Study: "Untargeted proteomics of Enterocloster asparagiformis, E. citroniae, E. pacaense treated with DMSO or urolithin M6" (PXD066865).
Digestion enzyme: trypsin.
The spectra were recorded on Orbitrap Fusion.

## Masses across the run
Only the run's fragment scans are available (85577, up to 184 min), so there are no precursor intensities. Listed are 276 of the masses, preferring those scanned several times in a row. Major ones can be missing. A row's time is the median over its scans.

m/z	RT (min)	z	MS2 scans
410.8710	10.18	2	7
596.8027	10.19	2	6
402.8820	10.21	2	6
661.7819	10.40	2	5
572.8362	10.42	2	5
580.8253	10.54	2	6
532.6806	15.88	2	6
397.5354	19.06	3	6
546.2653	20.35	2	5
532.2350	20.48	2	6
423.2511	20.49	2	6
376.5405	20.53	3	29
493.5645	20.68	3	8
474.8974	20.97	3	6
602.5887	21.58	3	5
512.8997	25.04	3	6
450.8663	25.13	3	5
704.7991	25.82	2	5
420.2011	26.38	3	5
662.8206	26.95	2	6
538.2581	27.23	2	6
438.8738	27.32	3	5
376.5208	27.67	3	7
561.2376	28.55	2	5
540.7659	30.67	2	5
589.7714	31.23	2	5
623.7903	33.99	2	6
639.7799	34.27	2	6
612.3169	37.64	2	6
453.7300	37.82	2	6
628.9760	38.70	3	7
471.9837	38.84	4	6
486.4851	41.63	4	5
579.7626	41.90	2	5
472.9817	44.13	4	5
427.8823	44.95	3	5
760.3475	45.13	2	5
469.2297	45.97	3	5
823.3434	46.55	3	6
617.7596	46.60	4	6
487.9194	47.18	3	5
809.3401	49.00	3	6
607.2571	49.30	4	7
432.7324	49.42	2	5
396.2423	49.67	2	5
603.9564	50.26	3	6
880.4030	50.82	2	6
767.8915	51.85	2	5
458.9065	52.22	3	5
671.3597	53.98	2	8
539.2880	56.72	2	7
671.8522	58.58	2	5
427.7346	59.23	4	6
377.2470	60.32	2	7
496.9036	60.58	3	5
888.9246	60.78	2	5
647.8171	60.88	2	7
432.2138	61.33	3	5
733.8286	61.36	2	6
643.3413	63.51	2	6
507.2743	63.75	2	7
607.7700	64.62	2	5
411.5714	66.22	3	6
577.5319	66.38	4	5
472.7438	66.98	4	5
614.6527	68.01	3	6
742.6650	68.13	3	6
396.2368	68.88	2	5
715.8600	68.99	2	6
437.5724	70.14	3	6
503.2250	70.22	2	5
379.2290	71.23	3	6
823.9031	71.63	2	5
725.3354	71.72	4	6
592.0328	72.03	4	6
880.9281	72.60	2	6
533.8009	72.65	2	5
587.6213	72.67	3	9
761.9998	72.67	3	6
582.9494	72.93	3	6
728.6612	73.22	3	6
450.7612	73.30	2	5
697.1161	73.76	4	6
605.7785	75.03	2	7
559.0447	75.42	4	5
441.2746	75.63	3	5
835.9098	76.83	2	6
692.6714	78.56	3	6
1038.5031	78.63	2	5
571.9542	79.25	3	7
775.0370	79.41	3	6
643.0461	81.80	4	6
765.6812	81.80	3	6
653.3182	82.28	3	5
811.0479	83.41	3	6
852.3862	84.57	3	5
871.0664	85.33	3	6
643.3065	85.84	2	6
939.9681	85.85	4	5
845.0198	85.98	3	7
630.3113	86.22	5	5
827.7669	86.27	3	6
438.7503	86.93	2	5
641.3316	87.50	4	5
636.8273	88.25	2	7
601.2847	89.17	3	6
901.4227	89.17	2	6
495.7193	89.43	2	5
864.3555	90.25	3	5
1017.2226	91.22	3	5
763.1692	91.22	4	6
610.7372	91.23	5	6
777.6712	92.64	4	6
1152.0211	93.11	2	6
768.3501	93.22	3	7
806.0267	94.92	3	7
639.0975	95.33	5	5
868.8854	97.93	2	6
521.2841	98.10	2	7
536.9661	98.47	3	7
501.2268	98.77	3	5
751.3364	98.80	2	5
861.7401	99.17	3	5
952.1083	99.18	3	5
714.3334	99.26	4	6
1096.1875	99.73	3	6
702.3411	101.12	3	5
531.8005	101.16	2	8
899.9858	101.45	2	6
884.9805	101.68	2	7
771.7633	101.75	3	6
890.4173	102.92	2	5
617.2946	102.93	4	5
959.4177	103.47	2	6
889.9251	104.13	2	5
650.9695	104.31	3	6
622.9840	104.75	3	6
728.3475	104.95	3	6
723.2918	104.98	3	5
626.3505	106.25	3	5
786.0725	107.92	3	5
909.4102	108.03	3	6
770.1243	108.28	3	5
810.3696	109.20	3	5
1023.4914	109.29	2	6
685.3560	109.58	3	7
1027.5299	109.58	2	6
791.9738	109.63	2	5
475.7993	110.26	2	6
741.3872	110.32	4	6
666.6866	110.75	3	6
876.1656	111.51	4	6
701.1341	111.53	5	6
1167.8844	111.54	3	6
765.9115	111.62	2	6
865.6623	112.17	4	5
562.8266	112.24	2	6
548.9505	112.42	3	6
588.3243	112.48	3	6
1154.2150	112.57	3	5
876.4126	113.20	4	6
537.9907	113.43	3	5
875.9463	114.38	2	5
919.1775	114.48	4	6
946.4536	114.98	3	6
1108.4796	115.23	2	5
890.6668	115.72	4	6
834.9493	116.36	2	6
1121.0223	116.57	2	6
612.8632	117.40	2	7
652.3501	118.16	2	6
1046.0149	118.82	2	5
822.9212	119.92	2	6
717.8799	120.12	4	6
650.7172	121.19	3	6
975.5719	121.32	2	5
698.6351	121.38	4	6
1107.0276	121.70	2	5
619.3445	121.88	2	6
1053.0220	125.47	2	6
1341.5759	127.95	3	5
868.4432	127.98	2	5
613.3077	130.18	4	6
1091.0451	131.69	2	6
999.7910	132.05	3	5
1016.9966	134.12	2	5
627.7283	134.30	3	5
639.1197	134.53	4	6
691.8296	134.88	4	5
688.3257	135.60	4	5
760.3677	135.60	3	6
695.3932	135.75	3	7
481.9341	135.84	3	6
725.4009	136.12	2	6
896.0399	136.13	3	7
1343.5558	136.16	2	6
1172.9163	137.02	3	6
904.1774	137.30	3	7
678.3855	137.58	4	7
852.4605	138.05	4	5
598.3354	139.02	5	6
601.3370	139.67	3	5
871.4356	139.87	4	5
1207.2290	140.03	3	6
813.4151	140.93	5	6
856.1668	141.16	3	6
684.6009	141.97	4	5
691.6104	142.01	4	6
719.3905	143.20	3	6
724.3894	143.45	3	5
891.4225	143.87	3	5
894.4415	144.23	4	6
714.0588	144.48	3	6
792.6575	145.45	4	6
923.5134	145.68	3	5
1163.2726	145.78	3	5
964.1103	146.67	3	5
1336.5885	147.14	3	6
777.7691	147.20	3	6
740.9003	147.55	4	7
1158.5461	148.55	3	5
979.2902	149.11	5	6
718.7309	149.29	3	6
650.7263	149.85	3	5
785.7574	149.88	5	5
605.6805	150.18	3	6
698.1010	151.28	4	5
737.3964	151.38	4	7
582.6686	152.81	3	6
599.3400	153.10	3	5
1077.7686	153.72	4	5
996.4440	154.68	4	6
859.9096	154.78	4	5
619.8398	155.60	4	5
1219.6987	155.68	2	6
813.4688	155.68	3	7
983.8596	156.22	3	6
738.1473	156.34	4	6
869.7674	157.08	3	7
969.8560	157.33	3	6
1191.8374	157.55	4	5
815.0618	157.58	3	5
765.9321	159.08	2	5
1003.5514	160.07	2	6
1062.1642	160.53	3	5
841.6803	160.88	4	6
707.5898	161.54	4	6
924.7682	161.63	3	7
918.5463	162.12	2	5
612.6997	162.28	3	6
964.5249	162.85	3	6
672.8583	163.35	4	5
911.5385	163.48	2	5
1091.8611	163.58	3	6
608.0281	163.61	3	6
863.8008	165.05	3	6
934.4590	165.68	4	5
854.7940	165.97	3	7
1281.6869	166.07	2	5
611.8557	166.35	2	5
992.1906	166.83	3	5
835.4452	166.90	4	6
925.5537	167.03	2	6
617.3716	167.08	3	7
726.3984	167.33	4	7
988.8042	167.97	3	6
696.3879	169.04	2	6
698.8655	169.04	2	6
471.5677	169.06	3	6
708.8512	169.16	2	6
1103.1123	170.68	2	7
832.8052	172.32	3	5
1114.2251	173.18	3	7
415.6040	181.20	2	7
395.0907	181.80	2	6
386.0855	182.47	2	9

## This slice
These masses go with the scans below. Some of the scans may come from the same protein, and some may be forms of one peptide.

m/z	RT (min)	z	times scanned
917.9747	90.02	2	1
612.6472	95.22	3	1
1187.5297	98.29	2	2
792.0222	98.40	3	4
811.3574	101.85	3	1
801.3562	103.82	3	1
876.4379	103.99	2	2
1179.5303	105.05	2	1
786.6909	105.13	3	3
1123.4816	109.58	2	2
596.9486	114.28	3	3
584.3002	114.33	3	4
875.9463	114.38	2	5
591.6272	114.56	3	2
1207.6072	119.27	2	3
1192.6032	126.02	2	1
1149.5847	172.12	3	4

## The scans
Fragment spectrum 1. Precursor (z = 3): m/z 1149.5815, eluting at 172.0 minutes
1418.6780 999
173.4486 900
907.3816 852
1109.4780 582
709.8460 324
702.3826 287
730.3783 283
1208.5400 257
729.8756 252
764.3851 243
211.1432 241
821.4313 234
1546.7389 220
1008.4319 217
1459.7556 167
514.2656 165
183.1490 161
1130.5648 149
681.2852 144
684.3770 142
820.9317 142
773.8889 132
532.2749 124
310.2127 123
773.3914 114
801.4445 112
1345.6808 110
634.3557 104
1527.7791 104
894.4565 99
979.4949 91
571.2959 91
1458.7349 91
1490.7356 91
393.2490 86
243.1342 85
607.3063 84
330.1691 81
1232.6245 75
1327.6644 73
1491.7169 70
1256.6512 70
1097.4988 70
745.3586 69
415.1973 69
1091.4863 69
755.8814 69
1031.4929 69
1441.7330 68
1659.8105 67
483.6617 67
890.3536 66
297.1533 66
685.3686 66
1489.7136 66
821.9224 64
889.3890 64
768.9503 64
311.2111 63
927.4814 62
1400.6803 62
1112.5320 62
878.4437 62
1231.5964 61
Labelled peaks: 681.29 (y6) | 907.38 (y8 +PE) | 1008.43 (y9 +T) | 1109.48 (y10 +T) | 1208.54 (y11 +V) | 1418.68 (y13 +PL) | 709.85 (y13++) | 1489.71 (y14 +A) | 745.36 (y14++) | 1546.74 (y15 +G) | 773.89 (y15++) | 1659.81 (y16 +L) | 532.27 (b5) | 702.38 (b7 +GI) | 801.44 (b8 +V) | 1031.49 (b10 +DD) | 1130.56 (b11 +V) | 1231.60 (b12 +T) | 1345.68 (b13 +N) | 1458.73 (b14 +L) | 889.39 (y8-H2O) | 890.35 (y8-NH3) | 1091.49 (y10-H2O) | 1400.68 (y13-H2O) | 415.20 (b4-H2O) | 514.27 (b5-H2O) | 571.30 (b6-H2O) | 684.38 (b7-H2O) | 1327.66 (b13-H2O) | 1441.73 (b14-NH3) | 1527.78 (b15-H2O) | 183.15 (internal PL-CO) | 211.14 (internal PL) | 243.13 (internal LE) | 310.21 (internal PLV)
Best match: SPFTVGIVDDVTNLSLELGAPLVTTPEGTTNC[+58.0055]K
Confidence: high, 90%
Source protein: Pyruvate:ferredoxin oxidoreductase (nifJ, A0A3E2VL12, Enterocloster citroniae)

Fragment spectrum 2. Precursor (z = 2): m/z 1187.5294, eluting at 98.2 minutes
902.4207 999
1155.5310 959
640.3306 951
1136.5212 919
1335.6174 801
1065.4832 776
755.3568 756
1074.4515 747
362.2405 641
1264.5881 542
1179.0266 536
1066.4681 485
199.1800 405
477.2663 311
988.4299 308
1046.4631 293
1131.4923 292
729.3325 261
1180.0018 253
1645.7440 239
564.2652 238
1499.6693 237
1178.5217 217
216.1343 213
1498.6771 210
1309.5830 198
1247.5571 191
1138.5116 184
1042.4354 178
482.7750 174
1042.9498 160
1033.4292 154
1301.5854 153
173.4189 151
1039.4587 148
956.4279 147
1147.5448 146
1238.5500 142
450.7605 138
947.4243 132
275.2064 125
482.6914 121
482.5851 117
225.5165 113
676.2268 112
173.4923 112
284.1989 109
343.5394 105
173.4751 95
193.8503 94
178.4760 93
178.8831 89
Labelled peaks: 275.21 (y2 +KK) | 362.24 (y3 +S) | 477.27 (y4 +D) | 640.33 (y5 +Y) | 755.36 (y6 +D) | 902.42 (y7 +F) | 1065.48 (y8 +Y) | 1136.52 (y9 +A) | 1264.59 (y10 +Q) | 1335.62 (y11 +A) | 1498.68 (y12 +Y) | 1645.74 (y13 +M[+15.9949]) | 988.43 (y16++ +NTD) | 1074.45 (y18++ +GD) | 284.20 (b3 +IIG) | 729.33 (b7) | 1039.46 (b9 +M[+15.9949]Y) | 1238.55 (b11 +AQ) | 1309.58 (b12 +A) | 1247.56 (y10-NH3) | 956.43 (y16-CH4SO++) | 199.18 (a2) | 1155.53 (prec-CH4SO++) | 1178.52 (prec-H2O++) | 1179.03 (prec-NH3++) | 216.13 (internal SK) | 1499.67 (y12 13C)
Best match: IIGDNTDM[+15.9949]YAQAYFDYDSKK
Confidence: very high, 99%
Source protein: Pyruvate:ferredoxin oxidoreductase (nifJ, A0A3E2VL12, Enterocloster citroniae)

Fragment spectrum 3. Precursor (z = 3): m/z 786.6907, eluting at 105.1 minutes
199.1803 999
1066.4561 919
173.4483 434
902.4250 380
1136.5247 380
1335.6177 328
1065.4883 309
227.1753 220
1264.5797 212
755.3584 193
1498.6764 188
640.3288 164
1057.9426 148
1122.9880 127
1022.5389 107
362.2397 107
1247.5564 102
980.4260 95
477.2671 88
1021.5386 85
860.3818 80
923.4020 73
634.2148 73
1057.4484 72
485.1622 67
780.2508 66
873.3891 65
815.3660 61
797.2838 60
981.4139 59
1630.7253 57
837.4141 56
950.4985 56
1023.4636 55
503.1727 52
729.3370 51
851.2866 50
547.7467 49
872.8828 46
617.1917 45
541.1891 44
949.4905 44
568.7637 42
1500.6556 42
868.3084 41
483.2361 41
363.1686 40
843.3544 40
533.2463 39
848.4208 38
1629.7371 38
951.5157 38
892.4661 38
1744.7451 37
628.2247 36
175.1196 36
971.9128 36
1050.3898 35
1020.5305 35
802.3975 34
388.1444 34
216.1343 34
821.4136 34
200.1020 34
Compared with scan 2, the neutral mass is about 15.99 Da lighter. Recurring here: that scan's y5, y6, y7, y8, y9, y10, y11 and y12. Moved by the same mass, divided by the ion's charge: that scan's y13 to 1629.74, y16++ to 980.43, y18++ to 1066.46.
Labelled peaks: 362.24 (y3 +SKK) | 477.27 (y4 +D) | 640.33 (y5 +Y) | 755.36 (y6 +D) | 902.43 (y7 +F) | 1065.49 (y8 +Y) | 533.25 (y8++) | 1136.52 (y9 +A) | 568.76 (y9++) | 1264.58 (y10 +Q) | 1335.62 (y11 +A) | 1498.68 (y12 +Y) | 1629.74 (y13 +M) | 815.37 (y13++) | 1744.75 (y14 +D) | 872.88 (y14++) | 923.40 (y15++ +T) | 980.43 (y16++ +N) | 1066.46 (y18++ +GD) | 1122.99 (y19++ +I) | 227.18 (b2 +II) | 729.34 (b7) | 860.38 (b8 +M) | 1247.56 (y10-NH3) | 971.91 (y16-NH3++) | 1057.45 (y18-H2O++) | 1057.94 (y18-NH3++) | 843.35 (b8-NH3) | 199.18 (a2) | 200.10 (internal AQ) | 216.13 (internal SK) | 363.17 (internal YAQ) | 388.14 (internal GDNT) | 541.19 (internal FDYD) | 873.39 (y14++ 13C)
Best match: IIGDNTDMYAQAYFDYDSKK
Confidence: very high, 99%
Source protein: Pyruvate:ferredoxin oxidoreductase (nifJ, A0A3E2VL12, Enterocloster citroniae)

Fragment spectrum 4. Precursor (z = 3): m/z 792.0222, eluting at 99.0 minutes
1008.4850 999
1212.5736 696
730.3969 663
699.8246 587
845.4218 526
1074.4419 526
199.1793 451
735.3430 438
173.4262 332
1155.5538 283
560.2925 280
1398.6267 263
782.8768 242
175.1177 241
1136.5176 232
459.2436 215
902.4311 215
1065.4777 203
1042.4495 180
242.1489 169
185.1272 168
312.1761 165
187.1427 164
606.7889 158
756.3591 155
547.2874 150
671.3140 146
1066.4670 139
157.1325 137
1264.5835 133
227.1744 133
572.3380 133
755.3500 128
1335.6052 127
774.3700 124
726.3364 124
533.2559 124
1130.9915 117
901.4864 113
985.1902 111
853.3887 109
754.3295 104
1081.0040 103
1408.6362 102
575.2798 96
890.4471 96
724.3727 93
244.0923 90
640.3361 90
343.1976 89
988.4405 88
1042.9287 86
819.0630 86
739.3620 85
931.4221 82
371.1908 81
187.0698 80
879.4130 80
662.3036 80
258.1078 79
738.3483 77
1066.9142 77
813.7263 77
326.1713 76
The same neutral mass as scan 2, in a different charge state. Recurring here: scan 2's y6, y7, y8, y9, y10, y11, y16++ and y18++.
Labelled peaks: 640.34 (y5) | 755.35 (y6 +D) | 902.43 (y7 +F) | 1065.48 (y8 +Y) | 533.26 (y8++) | 1136.52 (y9 +A) | 1264.58 (y10 +Q) | 1335.61 (y11 +A) | 988.44 (y16++) | 1074.44 (y18++ +GD) | 1130.99 (y19++ +I) | 754.33 (y19+++) | 227.17 (b2 +II) | 1042.45 (y18-CH4SO++) | 1408.64 (b13-CH4SO) | 199.18 (a2)
Best match: IIGDNTDM[+15.9949]YAQAYFDYDSKK
Confidence: very high, 99%
Source protein: Pyruvate:ferredoxin oxidoreductase (nifJ, A0A3E2VL12, Enterocloster citroniae)
Probably mixed in: LAGEGFYDGLTFHR, 2+, precursor 791.88. Ions: 175.12 (y1) | 185.13 (b2) | 242.15 (b3) | 312.18 (y2) | 371.19 (b4) | 459.24 (y3) | 560.29 (y4) | 575.28 (b6) | 730.40 (y6) | 738.35 (b7) | 845.42 (y7) | 1008.49 (y8) | 1155.55 (y9) | 1212.57 (y10)

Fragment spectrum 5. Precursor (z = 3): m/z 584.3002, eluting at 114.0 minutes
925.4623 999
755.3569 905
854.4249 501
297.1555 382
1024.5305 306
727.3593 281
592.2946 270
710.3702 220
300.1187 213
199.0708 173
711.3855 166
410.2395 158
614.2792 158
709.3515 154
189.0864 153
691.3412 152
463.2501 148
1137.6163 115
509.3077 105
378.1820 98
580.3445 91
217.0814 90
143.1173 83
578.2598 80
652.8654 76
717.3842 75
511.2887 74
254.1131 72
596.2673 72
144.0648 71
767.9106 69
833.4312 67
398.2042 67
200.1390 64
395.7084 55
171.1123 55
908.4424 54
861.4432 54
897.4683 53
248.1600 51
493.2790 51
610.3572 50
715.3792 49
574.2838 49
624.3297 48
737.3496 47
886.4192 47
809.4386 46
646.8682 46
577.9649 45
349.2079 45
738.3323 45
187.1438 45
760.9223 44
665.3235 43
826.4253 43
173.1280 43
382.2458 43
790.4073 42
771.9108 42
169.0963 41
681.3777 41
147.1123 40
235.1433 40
Labelled peaks: 147.11 (y1 +K) | 248.16 (y2 +T) | 349.21 (y3 +T) | 463.25 (y4 +N) | 592.29 (y5 +E) | 755.36 (y6 +Y) | 378.18 (y6++) | 854.42 (y7 +V) | 925.46 (y8 +A) | 1024.53 (y9 +V) | 1137.62 (y10 +I) | 717.38 (y13++ +PAQ) | 767.91 (y14++ +T) | 217.08 (b2 +DT) | 614.28 (b6) | 727.36 (b7 +I) | 826.43 (b8 +V) | 897.47 (b9 +A) | 574.28 (y5-H2O) | 737.35 (y6-H2O) | 738.33 (y6-NH3) | 908.44 (y8-NH3) | 624.33 (y11-H2O++) | 199.07 (b2-H2O) | 300.12 (b3-H2O) | 596.27 (b6-H2O) | 709.35 (b7-H2O) | 189.09 (a2) | 143.12 (internal VA-CO) | 169.10 (internal PA) | 171.11 (internal VA) | 297.16 (internal PAQ) | 398.20 (internal TPAQ) | 410.24 (internal PAQI) | 509.31 (internal PAQIV) | 580.34 (internal PAQIVA)
Best match: DTTPAQIVAVYENTTK
Confidence: very high, 99%
Source protein: Pyruvate:ferredoxin oxidoreductase (nifJ, A0A3E2VL12, Enterocloster citroniae)

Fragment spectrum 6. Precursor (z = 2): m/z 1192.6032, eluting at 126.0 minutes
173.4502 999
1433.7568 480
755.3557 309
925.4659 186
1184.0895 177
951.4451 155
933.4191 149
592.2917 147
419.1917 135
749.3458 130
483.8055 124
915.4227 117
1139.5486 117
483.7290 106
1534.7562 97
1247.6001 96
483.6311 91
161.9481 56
Labelled peaks: 592.29 (y5) | 755.36 (y6 +Y) | 925.47 (y8 +AV) | 1433.76 (y13) | 419.19 (b4) | 749.35 (b7 +SKD) | 951.45 (b9 +TT) | 1247.60 (b12 +PAQ) | 933.42 (b9-H2O) | 1184.09 (prec-NH3++)
Best match: [+27.9949]-YGLGSKDTTPAQIVAVYENTTK
Confidence: very low, 35%
Source protein: Pyruvate:ferredoxin oxidoreductase (nifJ, A0A3E2VL12, Enterocloster citroniae), if the peptide is right

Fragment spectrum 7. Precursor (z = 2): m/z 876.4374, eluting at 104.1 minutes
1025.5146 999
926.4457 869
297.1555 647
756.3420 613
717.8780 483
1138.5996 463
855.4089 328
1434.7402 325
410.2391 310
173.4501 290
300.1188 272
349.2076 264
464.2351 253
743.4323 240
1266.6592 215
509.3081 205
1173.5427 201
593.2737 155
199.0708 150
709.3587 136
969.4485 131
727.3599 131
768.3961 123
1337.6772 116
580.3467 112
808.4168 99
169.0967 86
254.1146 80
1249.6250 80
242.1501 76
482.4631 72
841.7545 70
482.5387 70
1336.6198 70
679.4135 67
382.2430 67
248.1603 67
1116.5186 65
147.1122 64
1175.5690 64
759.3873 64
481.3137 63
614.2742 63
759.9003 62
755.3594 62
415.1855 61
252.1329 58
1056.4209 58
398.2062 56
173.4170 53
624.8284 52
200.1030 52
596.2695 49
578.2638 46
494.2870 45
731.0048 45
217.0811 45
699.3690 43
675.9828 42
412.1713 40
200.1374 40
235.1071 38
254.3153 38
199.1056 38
Against scan 5, this peptide measures about 0.98 Da heavier. The peaks in common include that scan's b2, b6, b7, y1, y2 and y3. Moved by the same mass: scan 5's y4 to 464.24, y5 to 593.27, y6 to 756.34, y7 to 855.41, y8 to 926.45.
Labelled peaks: 147.11 (y1 +K) | 248.16 (y2 +T) | 349.21 (y3 +T) | 464.24 (y4 +N[+0.9840]) | 593.27 (y5 +E) | 756.34 (y6 +Y) | 855.41 (y7 +V) | 926.45 (y8 +A) | 1025.51 (y9 +V) | 1138.60 (y10 +I) | 1266.66 (y11 +Q) | 1337.68 (y12 +A) | 1434.74 (y13 +P) | 717.88 (y13++) | 768.40 (y14++ +T) | 217.08 (b2 +DT) | 415.19 (b4 +TP) | 614.27 (b6 +AQ) | 727.36 (b7 +I) | 1249.63 (y11-NH3) | 624.83 (y11-H2O++) | 759.39 (y14-H2O++) | 199.07 (b2-H2O) | 300.12 (b3-H2O) | 596.27 (b6-H2O) | 709.36 (b7-H2O) | 808.42 (b8-H2O) | 699.37 (a7) | 169.10 (internal PA) | 199.11 (internal TP) | 200.10 (internal AQ) | 242.15 (internal QI) | 297.16 (internal PAQ) | 398.21 (internal TPAQ) | 410.24 (internal PAQI) | 509.31 (internal PAQIV) | 580.35 (internal PAQIVA)
Best match: DTTPAQIVAVYEN[+0.9840]TTK
Confidence: very high, 99%
Source protein: Pyruvate:ferredoxin oxidoreductase (nifJ, A0A3E2VL12, Enterocloster citroniae)

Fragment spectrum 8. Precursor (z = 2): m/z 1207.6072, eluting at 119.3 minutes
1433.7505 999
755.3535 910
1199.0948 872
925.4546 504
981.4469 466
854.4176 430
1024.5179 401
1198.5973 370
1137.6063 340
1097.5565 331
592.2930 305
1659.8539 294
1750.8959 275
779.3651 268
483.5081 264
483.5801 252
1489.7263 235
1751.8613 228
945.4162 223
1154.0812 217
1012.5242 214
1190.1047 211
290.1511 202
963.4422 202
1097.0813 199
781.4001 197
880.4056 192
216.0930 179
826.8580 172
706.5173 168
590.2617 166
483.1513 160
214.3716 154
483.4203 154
Relative to scan 5, this peptide measures about 663.32 Da heavier. Recurring here: scan 5's y5, y6, y7, y8, y9 and y10. Moved by the same mass: that scan's b2 to 880.41 (b8 here), b8 to 1489.73 (b14 here).
Labelled peaks: 592.29 (y5) | 755.35 (y6 +Y) | 854.42 (y7 +V) | 925.45 (y8 +A) | 1024.52 (y9 +V) | 1137.61 (y10 +I) | 1433.75 (y13 +PAQ) | 1750.90 (y16 +DTT) | 1012.52 (y18++ +SK[+58.0055]) | 1097.56 (y20++ +LG) | 779.37 (b7) | 880.41 (b8 +T) | 981.45 (b9 +T) | 1489.73 (b14) | 1659.85 (b16 +AV) | 963.44 (b9-H2O) | 1198.60 (prec-H2O++) | 1199.09 (prec-NH3++)
Best match: YGLGSK[+58.0055]DTTPAQIVAVYENTTK
Confidence: moderate, 70%
Source protein: Pyruvate:ferredoxin oxidoreductase (nifJ, A0A3E2VL12, Enterocloster citroniae), if the peptide is right

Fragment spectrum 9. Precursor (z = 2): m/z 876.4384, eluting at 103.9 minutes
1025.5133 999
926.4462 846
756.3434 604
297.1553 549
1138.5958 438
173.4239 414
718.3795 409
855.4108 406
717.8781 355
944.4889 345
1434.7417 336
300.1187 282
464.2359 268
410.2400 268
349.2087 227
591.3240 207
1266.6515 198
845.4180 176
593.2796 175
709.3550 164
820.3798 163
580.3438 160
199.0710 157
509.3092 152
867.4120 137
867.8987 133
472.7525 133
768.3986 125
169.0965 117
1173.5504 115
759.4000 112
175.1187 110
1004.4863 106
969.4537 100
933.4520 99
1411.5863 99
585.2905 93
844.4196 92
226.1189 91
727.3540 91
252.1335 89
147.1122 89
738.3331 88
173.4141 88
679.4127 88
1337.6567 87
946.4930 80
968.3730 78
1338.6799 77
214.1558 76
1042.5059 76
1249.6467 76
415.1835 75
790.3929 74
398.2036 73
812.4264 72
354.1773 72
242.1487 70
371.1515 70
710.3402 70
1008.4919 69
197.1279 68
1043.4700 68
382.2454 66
The same precursor as scan 7 and at about the same time. Recurring here: scan 7's y7, y8, y9, y10, y11, y13, y13++ and y14++.
Labelled peaks: 147.11 (y1 +K) | 349.21 (y3 +TT) | 464.24 (y4 +N[+0.9840]) | 593.28 (y5 +E) | 756.34 (y6 +Y) | 855.41 (y7 +V) | 926.45 (y8 +A) | 1025.51 (y9 +V) | 1138.60 (y10 +I) | 1266.65 (y11 +Q) | 1434.74 (y13 +PA) | 717.88 (y13++) | 768.40 (y14++ +T) | 415.18 (b4) | 727.35 (b7 +AQI) | 738.33 (y6-H2O) | 1008.49 (y9-NH3) | 1249.65 (y11-NH3) | 759.40 (y14-H2O++) | 199.07 (b2-H2O) | 300.12 (b3-H2O) | 709.36 (b7-H2O) | 710.34 (b7-NH3) | 169.10 (internal PA) | 214.16 (internal QI-CO) | 242.15 (internal QI) | 297.16 (internal PAQ) | 398.20 (internal TPAQ) | 410.24 (internal PAQI) | 509.31 (internal PAQIV) | 580.34 (internal PAQIVA) | 718.38 (y13++ 13C)
Best match: DTTPAQIVAVYEN[+0.9840]TTK
Confidence: very high, 99%
Source protein: Pyruvate:ferredoxin oxidoreductase (nifJ, A0A3E2VL12, Enterocloster citroniae)

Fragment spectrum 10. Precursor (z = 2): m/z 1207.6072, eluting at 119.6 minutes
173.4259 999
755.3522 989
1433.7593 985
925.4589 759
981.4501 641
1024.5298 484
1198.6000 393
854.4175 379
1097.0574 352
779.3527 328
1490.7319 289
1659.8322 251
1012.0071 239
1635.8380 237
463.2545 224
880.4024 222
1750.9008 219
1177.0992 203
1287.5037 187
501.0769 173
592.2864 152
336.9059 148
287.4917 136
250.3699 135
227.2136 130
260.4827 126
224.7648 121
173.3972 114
Labelled peaks: -
Best match: no confident match

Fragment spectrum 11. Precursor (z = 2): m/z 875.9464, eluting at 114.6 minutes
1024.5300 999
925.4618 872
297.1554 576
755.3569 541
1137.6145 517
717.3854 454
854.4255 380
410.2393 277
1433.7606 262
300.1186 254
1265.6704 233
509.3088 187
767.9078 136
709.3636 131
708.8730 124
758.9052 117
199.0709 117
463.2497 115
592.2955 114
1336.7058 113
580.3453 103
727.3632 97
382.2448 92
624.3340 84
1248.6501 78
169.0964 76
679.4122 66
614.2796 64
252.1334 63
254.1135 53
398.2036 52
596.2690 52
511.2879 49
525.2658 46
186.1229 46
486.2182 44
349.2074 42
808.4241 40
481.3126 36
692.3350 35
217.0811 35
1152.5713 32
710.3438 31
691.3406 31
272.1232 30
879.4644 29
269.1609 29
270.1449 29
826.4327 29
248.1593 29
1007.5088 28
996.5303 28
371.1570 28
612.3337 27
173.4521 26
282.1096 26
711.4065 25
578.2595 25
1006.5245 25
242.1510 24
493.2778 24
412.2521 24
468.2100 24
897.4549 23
Same neutral mass as scan 5, at another charge. The peaks in common include that scan's y5, y6, y7, y8, y9, y10, y13++ and y14++.
Labelled peaks: 248.16 (y2 +TK) | 349.21 (y3 +T) | 463.25 (y4 +N) | 592.30 (y5 +E) | 755.36 (y6 +Y) | 854.43 (y7 +V) | 925.46 (y8 +A) | 1024.53 (y9 +V) | 1137.61 (y10 +I) | 1265.67 (y11 +Q) | 1336.71 (y12 +A) | 1433.76 (y13 +P) | 717.39 (y13++) | 767.91 (y14++ +T) | 217.08 (b2 +DT) | 486.22 (b5 +TPA) | 614.28 (b6 +Q) | 727.36 (b7 +I) | 826.43 (b8 +V) | 897.45 (b9 +A) | 996.53 (b10 +V) | 1006.52 (y9-H2O) | 1007.51 (y9-NH3) | 1248.65 (y11-NH3) | 624.33 (y11-H2O++) | 708.87 (y13-NH3++) | 758.91 (y14-H2O++) | 199.07 (b2-H2O) | 300.12 (b3-H2O) | 468.21 (b5-H2O) | 596.27 (b6-H2O) | 808.42 (b8-H2O) | 879.46 (b9-H2O) | 169.10 (internal PA) | 242.15 (internal QI) | 252.13 (internal TPA-H2O) | 270.14 (internal TPA) | 297.16 (internal PAQ) | 398.20 (internal TPAQ) | 410.24 (internal PAQI) | 412.25 (internal AQIV) | 509.31 (internal PAQIV) | 580.35 (internal PAQIVA)
Best match: DTTPAQIVAVYENTTK
Confidence: very high, 99%
Source protein: Pyruvate:ferredoxin oxidoreductase (nifJ, A0A3E2VL12, Enterocloster citroniae)

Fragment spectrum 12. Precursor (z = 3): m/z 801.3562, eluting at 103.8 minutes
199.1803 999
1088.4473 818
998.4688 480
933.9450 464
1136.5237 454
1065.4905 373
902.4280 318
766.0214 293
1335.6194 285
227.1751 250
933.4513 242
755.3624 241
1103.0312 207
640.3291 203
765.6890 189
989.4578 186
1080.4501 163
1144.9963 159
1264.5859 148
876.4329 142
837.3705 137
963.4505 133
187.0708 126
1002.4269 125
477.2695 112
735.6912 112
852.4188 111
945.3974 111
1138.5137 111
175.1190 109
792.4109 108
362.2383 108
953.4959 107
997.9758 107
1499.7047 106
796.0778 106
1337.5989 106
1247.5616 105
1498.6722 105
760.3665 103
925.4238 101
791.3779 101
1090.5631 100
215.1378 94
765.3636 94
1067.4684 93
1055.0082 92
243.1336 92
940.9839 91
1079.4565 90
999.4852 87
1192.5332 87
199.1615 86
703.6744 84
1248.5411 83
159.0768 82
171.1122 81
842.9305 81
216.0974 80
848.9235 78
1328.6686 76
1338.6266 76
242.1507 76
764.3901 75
Relative to scan 4, the neutral mass is about 28.00 Da heavier. The peaks in common include that scan's b2, y5, y6, y7, y8, y9, y10 and y11. Shifted by that mass, divided by the ion's charge: that scan's y16++ to 1002.43, y18++ to 1088.45, y19++ to 1145.00.
Labelled peaks: 362.24 (y3 +SKK) | 477.27 (y4 +D) | 640.33 (y5 +Y) | 755.36 (y6 +D) | 902.43 (y7 +F) | 1065.49 (y8 +Y) | 1136.52 (y9 +A) | 1264.59 (y10 +Q) | 1335.62 (y11 +A) | 1498.67 (y12 +Y) | 945.40 (y15++ +T[+27.9949]DM[+15.9949]) | 1002.43 (y16++ +N) | 1088.45 (y18++ +GD) | 1145.00 (y19++ +I) | 227.18 (b2 +II) | 1247.56 (y10-NH3) | 1079.46 (y18-H2O++) | 1248.54 (b11-H2O) | 199.18 (a2) | 171.11 (internal IG)
Best match: IIGDNT[+27.9949]DM[+15.9949]YAQAYFDYDSKK
Confidence: high, 85%
Source protein: Pyruvate:ferredoxin oxidoreductase (nifJ, A0A3E2VL12, Enterocloster citroniae)

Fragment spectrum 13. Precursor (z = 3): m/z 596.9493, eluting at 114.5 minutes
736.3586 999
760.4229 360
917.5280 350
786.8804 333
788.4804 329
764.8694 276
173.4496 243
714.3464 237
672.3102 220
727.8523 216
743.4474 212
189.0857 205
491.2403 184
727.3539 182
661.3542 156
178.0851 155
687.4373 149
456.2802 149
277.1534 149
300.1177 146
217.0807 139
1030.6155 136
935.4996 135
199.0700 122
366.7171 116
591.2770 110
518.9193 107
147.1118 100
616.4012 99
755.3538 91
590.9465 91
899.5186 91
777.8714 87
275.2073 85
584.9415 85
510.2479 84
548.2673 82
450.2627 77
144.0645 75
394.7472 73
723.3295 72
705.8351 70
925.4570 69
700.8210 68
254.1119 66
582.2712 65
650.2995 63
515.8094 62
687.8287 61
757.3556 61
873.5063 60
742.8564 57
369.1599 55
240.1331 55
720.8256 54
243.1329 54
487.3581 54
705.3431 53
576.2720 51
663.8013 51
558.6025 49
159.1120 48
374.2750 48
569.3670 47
Labelled peaks: -
Best match: not identified

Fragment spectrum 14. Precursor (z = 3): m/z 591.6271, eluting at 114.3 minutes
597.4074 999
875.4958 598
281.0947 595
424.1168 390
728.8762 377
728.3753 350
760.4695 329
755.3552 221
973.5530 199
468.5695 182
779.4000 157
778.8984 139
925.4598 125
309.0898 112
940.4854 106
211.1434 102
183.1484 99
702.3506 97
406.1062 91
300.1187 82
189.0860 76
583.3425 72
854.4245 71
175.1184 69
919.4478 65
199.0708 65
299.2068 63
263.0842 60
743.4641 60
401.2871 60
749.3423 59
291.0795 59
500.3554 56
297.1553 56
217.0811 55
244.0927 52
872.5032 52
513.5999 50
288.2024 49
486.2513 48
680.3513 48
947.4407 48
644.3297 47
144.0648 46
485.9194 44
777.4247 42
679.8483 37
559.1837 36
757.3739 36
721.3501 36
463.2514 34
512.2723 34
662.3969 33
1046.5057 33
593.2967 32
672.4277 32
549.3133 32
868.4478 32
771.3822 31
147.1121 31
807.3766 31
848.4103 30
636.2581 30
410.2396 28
Labelled peaks: -
Best match: no reliable match

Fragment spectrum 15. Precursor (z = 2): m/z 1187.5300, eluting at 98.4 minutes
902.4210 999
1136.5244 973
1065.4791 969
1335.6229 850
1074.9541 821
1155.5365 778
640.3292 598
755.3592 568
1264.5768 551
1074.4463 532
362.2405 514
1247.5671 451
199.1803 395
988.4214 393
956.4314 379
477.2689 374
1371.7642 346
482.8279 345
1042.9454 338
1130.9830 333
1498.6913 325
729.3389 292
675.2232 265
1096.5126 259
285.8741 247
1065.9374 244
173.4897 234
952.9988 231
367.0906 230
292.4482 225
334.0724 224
The same neutral mass as scan 4, in a different charge state. Shared peaks include scan 4's y7, y8, y9, y10, y11, y16++, y18++ and y19++.
Labelled peaks: 362.24 (y3 +SKK) | 477.27 (y4 +D) | 640.33 (y5 +Y) | 755.36 (y6 +D) | 902.42 (y7 +F) | 1065.48 (y8 +Y) | 1136.52 (y9 +A) | 1264.58 (y10 +Q) | 1335.62 (y11 +A) | 1498.69 (y12 +Y) | 988.42 (y16++) | 1074.45 (y18++ +GD) | 1130.98 (y19++ +I) | 729.34 (b7) | 1247.57 (y10-NH3) | 1065.94 (y18-NH3++) | 199.18 (a2) | 1155.54 (prec-CH4SO++) | 1074.95 (y18++ 13C)
Best match: IIGDNTDM[+15.9949]YAQAYFDYDSKK
Confidence: very high, 99%
Source protein: Pyruvate:ferredoxin oxidoreductase (nifJ, A0A3E2VL12, Enterocloster citroniae)

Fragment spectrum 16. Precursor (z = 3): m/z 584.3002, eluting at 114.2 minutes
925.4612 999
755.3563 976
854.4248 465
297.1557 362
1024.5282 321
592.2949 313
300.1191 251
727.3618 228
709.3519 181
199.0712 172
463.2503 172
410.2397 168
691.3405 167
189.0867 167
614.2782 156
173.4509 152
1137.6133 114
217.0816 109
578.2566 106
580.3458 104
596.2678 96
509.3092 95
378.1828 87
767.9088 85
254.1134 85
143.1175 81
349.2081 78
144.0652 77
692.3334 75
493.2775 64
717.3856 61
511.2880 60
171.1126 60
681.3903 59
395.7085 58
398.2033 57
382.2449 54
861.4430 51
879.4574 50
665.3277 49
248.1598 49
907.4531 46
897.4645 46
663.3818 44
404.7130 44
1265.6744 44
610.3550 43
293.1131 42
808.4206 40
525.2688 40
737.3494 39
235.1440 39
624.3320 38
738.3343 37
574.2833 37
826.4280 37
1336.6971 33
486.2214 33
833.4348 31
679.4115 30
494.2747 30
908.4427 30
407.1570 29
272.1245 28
The same precursor as scan 5 and at about the same time. Shared peaks include that scan's y6, y6++, y7, y8, y9, y10, y13++ and y14++.
Labelled peaks: 248.16 (y2 +TK) | 349.21 (y3 +T) | 463.25 (y4 +N) | 592.29 (y5 +E) | 755.36 (y6 +Y) | 378.18 (y6++) | 854.42 (y7 +V) | 925.46 (y8 +A) | 1024.53 (y9 +V) | 1137.61 (y10 +I) | 1265.67 (y11 +Q) | 717.39 (y13++ +PA) | 767.91 (y14++ +T) | 217.08 (b2 +DT) | 486.22 (b5 +TPA) | 614.28 (b6 +Q) | 727.36 (b7 +I) | 826.43 (b8 +V) | 897.46 (b9 +A) | 574.28 (y5-H2O) | 737.35 (y6-H2O) | 738.33 (y6-NH3) | 907.45 (y8-H2O) | 908.44 (y8-NH3) | 624.33 (y11-H2O++) | 199.07 (b2-H2O) | 300.12 (b3-H2O) | 596.27 (b6-H2O) | 709.35 (b7-H2O) | 808.42 (b8-H2O) | 879.46 (b9-H2O) | 189.09 (a2) | 143.12 (internal VA-CO) | 171.11 (internal VA) | 293.11 (internal YE) | 297.16 (internal PAQ) | 398.20 (internal TPAQ) | 407.16 (internal YEN) | 410.24 (internal PAQI) | 509.31 (internal PAQIV) | 580.35 (internal PAQIVA)
Best match: DTTPAQIVAVYENTTK
Confidence: very high, 99%
Source protein: Pyruvate:ferredoxin oxidoreductase (nifJ, A0A3E2VL12, Enterocloster citroniae)

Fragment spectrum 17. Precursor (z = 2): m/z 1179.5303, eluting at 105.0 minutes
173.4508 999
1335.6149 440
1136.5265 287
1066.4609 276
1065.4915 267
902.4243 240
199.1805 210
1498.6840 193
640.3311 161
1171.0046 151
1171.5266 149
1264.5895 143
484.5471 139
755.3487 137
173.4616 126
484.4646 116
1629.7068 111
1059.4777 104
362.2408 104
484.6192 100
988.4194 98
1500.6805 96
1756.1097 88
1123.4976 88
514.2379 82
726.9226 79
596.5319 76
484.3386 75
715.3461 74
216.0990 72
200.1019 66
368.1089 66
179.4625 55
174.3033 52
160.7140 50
Same neutral mass as scan 3, in a different charge state and at about the same time. Shared peaks include that scan's y7, y8, y9, y10, y11, y12, y13 and y18++.
Labelled peaks: 362.24 (y3 +SKK) | 640.33 (y5 +YD) | 755.35 (y6 +D) | 902.42 (y7 +F) | 1065.49 (y8 +Y) | 1136.53 (y9 +A) | 1264.59 (y10 +Q) | 1335.61 (y11 +A) | 1498.68 (y12 +Y) | 1629.71 (y13 +M) | 1066.46 (y18++) | 199.18 (a2) | 1171.00 (prec-NH3++) | 200.10 (internal AQ) | 216.10 (internal NT)
Best match: IIGDNTDMYAQAYFDYDSKK
Confidence: very high, 99%
Source protein: Pyruvate:ferredoxin oxidoreductase (nifJ, A0A3E2VL12, Enterocloster citroniae)

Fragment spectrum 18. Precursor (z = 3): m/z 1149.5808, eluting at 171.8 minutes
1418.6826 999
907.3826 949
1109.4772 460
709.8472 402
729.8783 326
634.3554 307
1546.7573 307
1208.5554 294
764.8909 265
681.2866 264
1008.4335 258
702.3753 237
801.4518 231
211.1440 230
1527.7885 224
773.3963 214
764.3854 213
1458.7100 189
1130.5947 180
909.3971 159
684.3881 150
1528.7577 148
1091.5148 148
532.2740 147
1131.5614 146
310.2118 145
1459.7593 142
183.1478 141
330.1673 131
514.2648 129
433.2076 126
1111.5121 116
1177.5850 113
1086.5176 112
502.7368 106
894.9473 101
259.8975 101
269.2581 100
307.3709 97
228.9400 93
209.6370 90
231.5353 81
The same precursor as scan 1 and at about the same time. Shared peaks include that scan's y6, y8, y9, y10, y11, y13, y13++ and y15.
Labelled peaks: 681.29 (y6) | 907.38 (y8 +PE) | 1008.43 (y9 +T) | 1109.48 (y10 +T) | 1208.56 (y11 +V) | 1418.68 (y13 +PL) | 709.85 (y13++) | 1546.76 (y15 +GA) | 894.95 (y17++ +EL) | 433.21 (b4) | 532.27 (b5 +V) | 702.38 (b7 +GI) | 801.45 (b8 +V) | 514.26 (b5-H2O) | 1527.79 (b15-H2O) | 1528.76 (b15-NH3) | 183.15 (internal PL-CO) | 211.14 (internal PL) | 310.21 (internal PLV) | 330.17 (internal SLE)
Best match: SPFTVGIVDDVTNLSLELGAPLVTTPEGTTNC[+58.0055]K
Confidence: high, 90%
Source protein: Pyruvate:ferredoxin oxidoreductase (nifJ, A0A3E2VL12, Enterocloster citroniae)

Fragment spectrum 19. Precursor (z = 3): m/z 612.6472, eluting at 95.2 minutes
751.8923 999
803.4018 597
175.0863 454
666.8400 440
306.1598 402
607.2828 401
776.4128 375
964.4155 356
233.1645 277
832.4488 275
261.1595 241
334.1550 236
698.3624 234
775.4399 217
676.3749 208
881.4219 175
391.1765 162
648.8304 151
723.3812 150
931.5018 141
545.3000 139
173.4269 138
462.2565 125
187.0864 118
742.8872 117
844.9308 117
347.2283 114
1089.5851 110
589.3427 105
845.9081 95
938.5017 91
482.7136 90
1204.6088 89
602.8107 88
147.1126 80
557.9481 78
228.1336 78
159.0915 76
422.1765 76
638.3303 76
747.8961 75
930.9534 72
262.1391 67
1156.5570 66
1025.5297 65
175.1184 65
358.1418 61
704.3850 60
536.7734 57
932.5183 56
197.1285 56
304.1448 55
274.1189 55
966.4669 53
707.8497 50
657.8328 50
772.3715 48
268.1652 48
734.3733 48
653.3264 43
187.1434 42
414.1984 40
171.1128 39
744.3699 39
Labelled peaks: 147.11 (y1 +K) | 347.23 (y3 +SI) | 462.26 (y4 +N[+0.9840]) | 704.39 (y6 +NK) | 832.45 (y8 +GA) | 1089.59 (y11 +GTV) | 545.30 (y11++) | 1204.61 (y12 +D) | 602.81 (y12++) | 638.33 (y13++ +A) | 666.84 (y14++ +G) | 723.38 (y15++ +L) | 751.89 (y16++ +G) | 844.93 (y17++ +W) | 334.16 (b2 +FW) | 391.18 (b3 +G) | 657.83 (y14-H2O++) | 742.89 (y16-H2O++) | 306.16 (a2) | 171.11 (internal GL) | 228.13 (internal GLG) | 159.09 (immonium W)
Best match: FWGLGADGTVGANKN[+0.9840]SIK
Confidence: high, 95%
Source protein: Pyruvate:ferredoxin oxidoreductase (nifJ, A0A3E2VL12, Enterocloster citroniae)

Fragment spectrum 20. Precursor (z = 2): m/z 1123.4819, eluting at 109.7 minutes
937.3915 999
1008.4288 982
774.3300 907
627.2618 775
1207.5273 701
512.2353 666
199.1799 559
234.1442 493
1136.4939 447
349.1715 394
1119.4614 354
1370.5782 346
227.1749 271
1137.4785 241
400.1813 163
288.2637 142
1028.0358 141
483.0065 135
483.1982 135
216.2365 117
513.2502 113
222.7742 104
Against scan 2, this peptide measures about 128.09 Da lighter. Moved by the same mass: that scan's y3 to 234.14 (y2 here), y4 to 349.17 (y3 here), y5 to 512.24 (y4 here), y6 to 627.26 (y5 here), y7 to 774.33 (y6 here).
Labelled peaks: 234.14 (y2 +SK) | 349.17 (y3 +D) | 512.24 (y4 +Y) | 627.26 (y5 +D) | 774.33 (y6 +F) | 937.39 (y7 +Y) | 1008.43 (y8 +A) | 1136.49 (y9 +Q) | 1207.53 (y10 +A) | 1370.58 (y11 +Y) | 227.17 (b2 +II) | 1119.46 (y9-NH3) | 199.18 (a2) | 400.18 (internal IGDN)
Best match: IIGDNTDM[+15.9949]YAQAYFDYDSK
Confidence: very high, 99%
Source protein: Pyruvate:ferredoxin oxidoreductase (nifJ, A0A3E2VL12, Enterocloster citroniae)

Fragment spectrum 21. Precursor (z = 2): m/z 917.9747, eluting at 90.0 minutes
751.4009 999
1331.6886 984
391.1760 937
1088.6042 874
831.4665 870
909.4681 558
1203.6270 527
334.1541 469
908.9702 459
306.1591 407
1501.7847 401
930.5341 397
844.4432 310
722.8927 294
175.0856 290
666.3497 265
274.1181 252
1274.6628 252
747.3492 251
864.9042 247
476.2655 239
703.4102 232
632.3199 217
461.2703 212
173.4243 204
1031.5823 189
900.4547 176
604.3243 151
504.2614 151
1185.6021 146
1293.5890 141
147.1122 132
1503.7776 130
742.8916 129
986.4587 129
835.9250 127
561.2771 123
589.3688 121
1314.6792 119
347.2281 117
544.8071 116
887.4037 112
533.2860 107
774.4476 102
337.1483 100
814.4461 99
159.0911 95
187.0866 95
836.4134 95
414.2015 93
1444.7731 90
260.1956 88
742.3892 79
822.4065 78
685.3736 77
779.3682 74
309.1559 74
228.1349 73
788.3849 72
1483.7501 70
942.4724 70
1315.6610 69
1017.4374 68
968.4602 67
Against scan 19, the neutral mass is about 0.98 Da lighter. Shared peaks include that scan's b2, b3, y1 and y3. Moved by the same mass, divided by the ion's charge: scan 19's y4 to 461.27, y6 to 703.41, y8 to 831.47, y11 to 1088.60, y11++ to 544.81.
Labelled peaks: 147.11 (y1 +K) | 260.20 (y2 +I) | 347.23 (y3 +S) | 461.27 (y4 +N) | 589.37 (y5 +K) | 703.41 (y6 +N) | 774.45 (y7 +A) | 831.47 (y8 +G) | 930.53 (y9 +V) | 1031.58 (y10 +T) | 1088.60 (y11 +G) | 544.81 (y11++) | 1203.63 (y12 +D) | 1274.66 (y13 +A) | 1331.69 (y14 +G) | 666.35 (y14++) | 1444.77 (y15 +L) | 722.89 (y15++) | 1501.78 (y16 +G) | 751.40 (y16++) | 844.44 (y17++ +W) | 334.15 (b2 +FW) | 391.18 (b3 +G) | 504.26 (b4 +L) | 561.28 (b5 +G) | 632.32 (b6 +A) | 747.35 (b7 +D) | 788.38 (b16++) | 814.45 (y8-NH3) | 1185.60 (y12-H2O) | 1314.68 (y14-NH3) | 742.39 (y16-H2O++) | 742.89 (y16-NH3++) | 887.40 (b9-H2O) | 986.46 (b10-H2O) | 779.37 (b16-H2O++) | 835.93 (b17-H2O++) | 836.41 (b17-NH3++) | 306.16 (a2) | 476.27 (a4) | 533.29 (a5) | 604.32 (a6) | 908.97 (prec-H2O++) | 909.47 (prec-NH3++) | 228.13 (internal GLG) | 159.09 (immonium W)
Best match: FWGLGADGTVGANKNSIK
Confidence: very high, 99%
Source protein: Pyruvate:ferredoxin oxidoreductase (nifJ, A0A3E2VL12, Enterocloster citroniae)

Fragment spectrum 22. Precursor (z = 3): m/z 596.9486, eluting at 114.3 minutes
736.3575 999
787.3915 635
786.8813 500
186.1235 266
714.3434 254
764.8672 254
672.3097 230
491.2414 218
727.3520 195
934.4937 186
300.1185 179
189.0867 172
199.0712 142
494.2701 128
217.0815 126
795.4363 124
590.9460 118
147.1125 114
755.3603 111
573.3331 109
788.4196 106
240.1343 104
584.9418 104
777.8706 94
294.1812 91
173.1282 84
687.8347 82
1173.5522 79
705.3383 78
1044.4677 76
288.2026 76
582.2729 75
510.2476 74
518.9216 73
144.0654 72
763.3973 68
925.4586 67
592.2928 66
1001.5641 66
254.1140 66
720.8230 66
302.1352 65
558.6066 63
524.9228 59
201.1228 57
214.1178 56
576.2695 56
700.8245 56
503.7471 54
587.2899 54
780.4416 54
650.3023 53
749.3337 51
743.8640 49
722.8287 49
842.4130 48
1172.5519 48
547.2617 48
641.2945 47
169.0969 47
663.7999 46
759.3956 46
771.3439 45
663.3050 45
Labelled peaks: -
Best match: no reliable match

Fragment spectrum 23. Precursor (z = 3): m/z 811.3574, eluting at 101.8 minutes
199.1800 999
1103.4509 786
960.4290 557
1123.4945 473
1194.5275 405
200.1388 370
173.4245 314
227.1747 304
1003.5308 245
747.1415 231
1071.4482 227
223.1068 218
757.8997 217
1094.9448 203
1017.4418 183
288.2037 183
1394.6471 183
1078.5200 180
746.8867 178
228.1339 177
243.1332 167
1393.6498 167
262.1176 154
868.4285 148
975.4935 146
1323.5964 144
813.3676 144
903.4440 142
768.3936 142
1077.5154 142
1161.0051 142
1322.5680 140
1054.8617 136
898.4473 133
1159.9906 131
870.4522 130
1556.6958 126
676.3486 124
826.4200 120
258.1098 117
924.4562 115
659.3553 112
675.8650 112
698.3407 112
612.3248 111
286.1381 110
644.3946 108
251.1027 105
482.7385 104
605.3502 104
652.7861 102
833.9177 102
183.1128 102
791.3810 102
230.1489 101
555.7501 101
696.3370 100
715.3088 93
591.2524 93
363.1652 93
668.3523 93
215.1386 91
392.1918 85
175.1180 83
Compared with scan 15, this peptide measures about 58.00 Da heavier. Moved by the same mass: that scan's y5 to 698.34, y6 to 813.37, y7 to 960.43, y8 to 1123.49, y9 to 1194.53.
Labelled peaks: 698.34 (y5) | 813.37 (y6 +D) | 960.43 (y7 +F) | 1123.49 (y8 +Y) | 1194.53 (y9 +A) | 1322.57 (y10 +Q) | 1393.65 (y11 +A) | 1556.70 (y12 +Y) | 1017.44 (y16++) | 1103.45 (y18++ +GD) | 1159.99 (y19++ +I) | 227.17 (b2 +II) | 652.79 (y10-H2O++) | 1071.45 (y18-CH4SO++) | 1094.94 (y18-NH3++) | 199.18 (a2) | 286.14 (internal IGD) | 363.17 (internal YAQ) | 1394.65 (y11 13C)
Best match: IIGDNTDM[+15.9949]YAQAYFDYDSK[+58.0055]K
Confidence: moderate, 65%
Source protein: Pyruvate:ferredoxin oxidoreductase (nifJ, A0A3E2VL12, Enterocloster citroniae), if the peptide is right

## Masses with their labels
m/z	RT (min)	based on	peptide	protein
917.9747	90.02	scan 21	FWGLGADGTVGANKNSIK	nifJ
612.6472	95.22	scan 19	FWGLGADGTVGANKN[+0.9840]SIK	nifJ
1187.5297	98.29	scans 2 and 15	IIGDNTDM[+15.9949]YAQAYFDYDSKK	nifJ
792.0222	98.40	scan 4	IIGDNTDM[+15.9949]YAQAYFDYDSKK	nifJ
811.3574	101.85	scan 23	IIGDNTDM[+15.9949]YAQAYFDYDSK[+58.0055]K (uncertain)	nifJ, if the peptide is right
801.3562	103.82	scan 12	IIGDNT[+27.9949]DM[+15.9949]YAQAYFDYDSKK	nifJ
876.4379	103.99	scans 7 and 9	DTTPAQIVAVYEN[+0.9840]TTK	nifJ
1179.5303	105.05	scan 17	IIGDNTDMYAQAYFDYDSKK	nifJ
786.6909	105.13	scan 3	IIGDNTDMYAQAYFDYDSKK	nifJ
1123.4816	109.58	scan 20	IIGDNTDM[+15.9949]YAQAYFDYDSK	nifJ
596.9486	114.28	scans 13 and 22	unknown	-
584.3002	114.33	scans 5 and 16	DTTPAQIVAVYENTTK	nifJ
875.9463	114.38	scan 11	DTTPAQIVAVYENTTK	nifJ
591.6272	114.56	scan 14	unknown	-
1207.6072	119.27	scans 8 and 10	YGLGSK[+58.0055]DTTPAQIVAVYENTTK (uncertain)	nifJ, if the peptide is right
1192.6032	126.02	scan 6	[+27.9949]-YGLGSKDTTPAQIVAVYENTTK (only a guess)	nifJ, if the peptide is right
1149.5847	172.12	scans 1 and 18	SPFTVGIVDDVTNLSLELGAPLVTTPEGTTNC[+58.0055]K	nifJ

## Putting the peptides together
- Scans 1, 2, 3, 4, 5, 7, 9, 11, 12, 15, 16, 17, 18, 19, 20 and 21: 5 peptides of Pyruvate:ferredoxin oxidoreductase (nifJ, A0A3E2VL12, Enterocloster citroniae). These scans cover residues 369-455 of its 1178 residues. Scans 6, 8 and 23 may belong here too.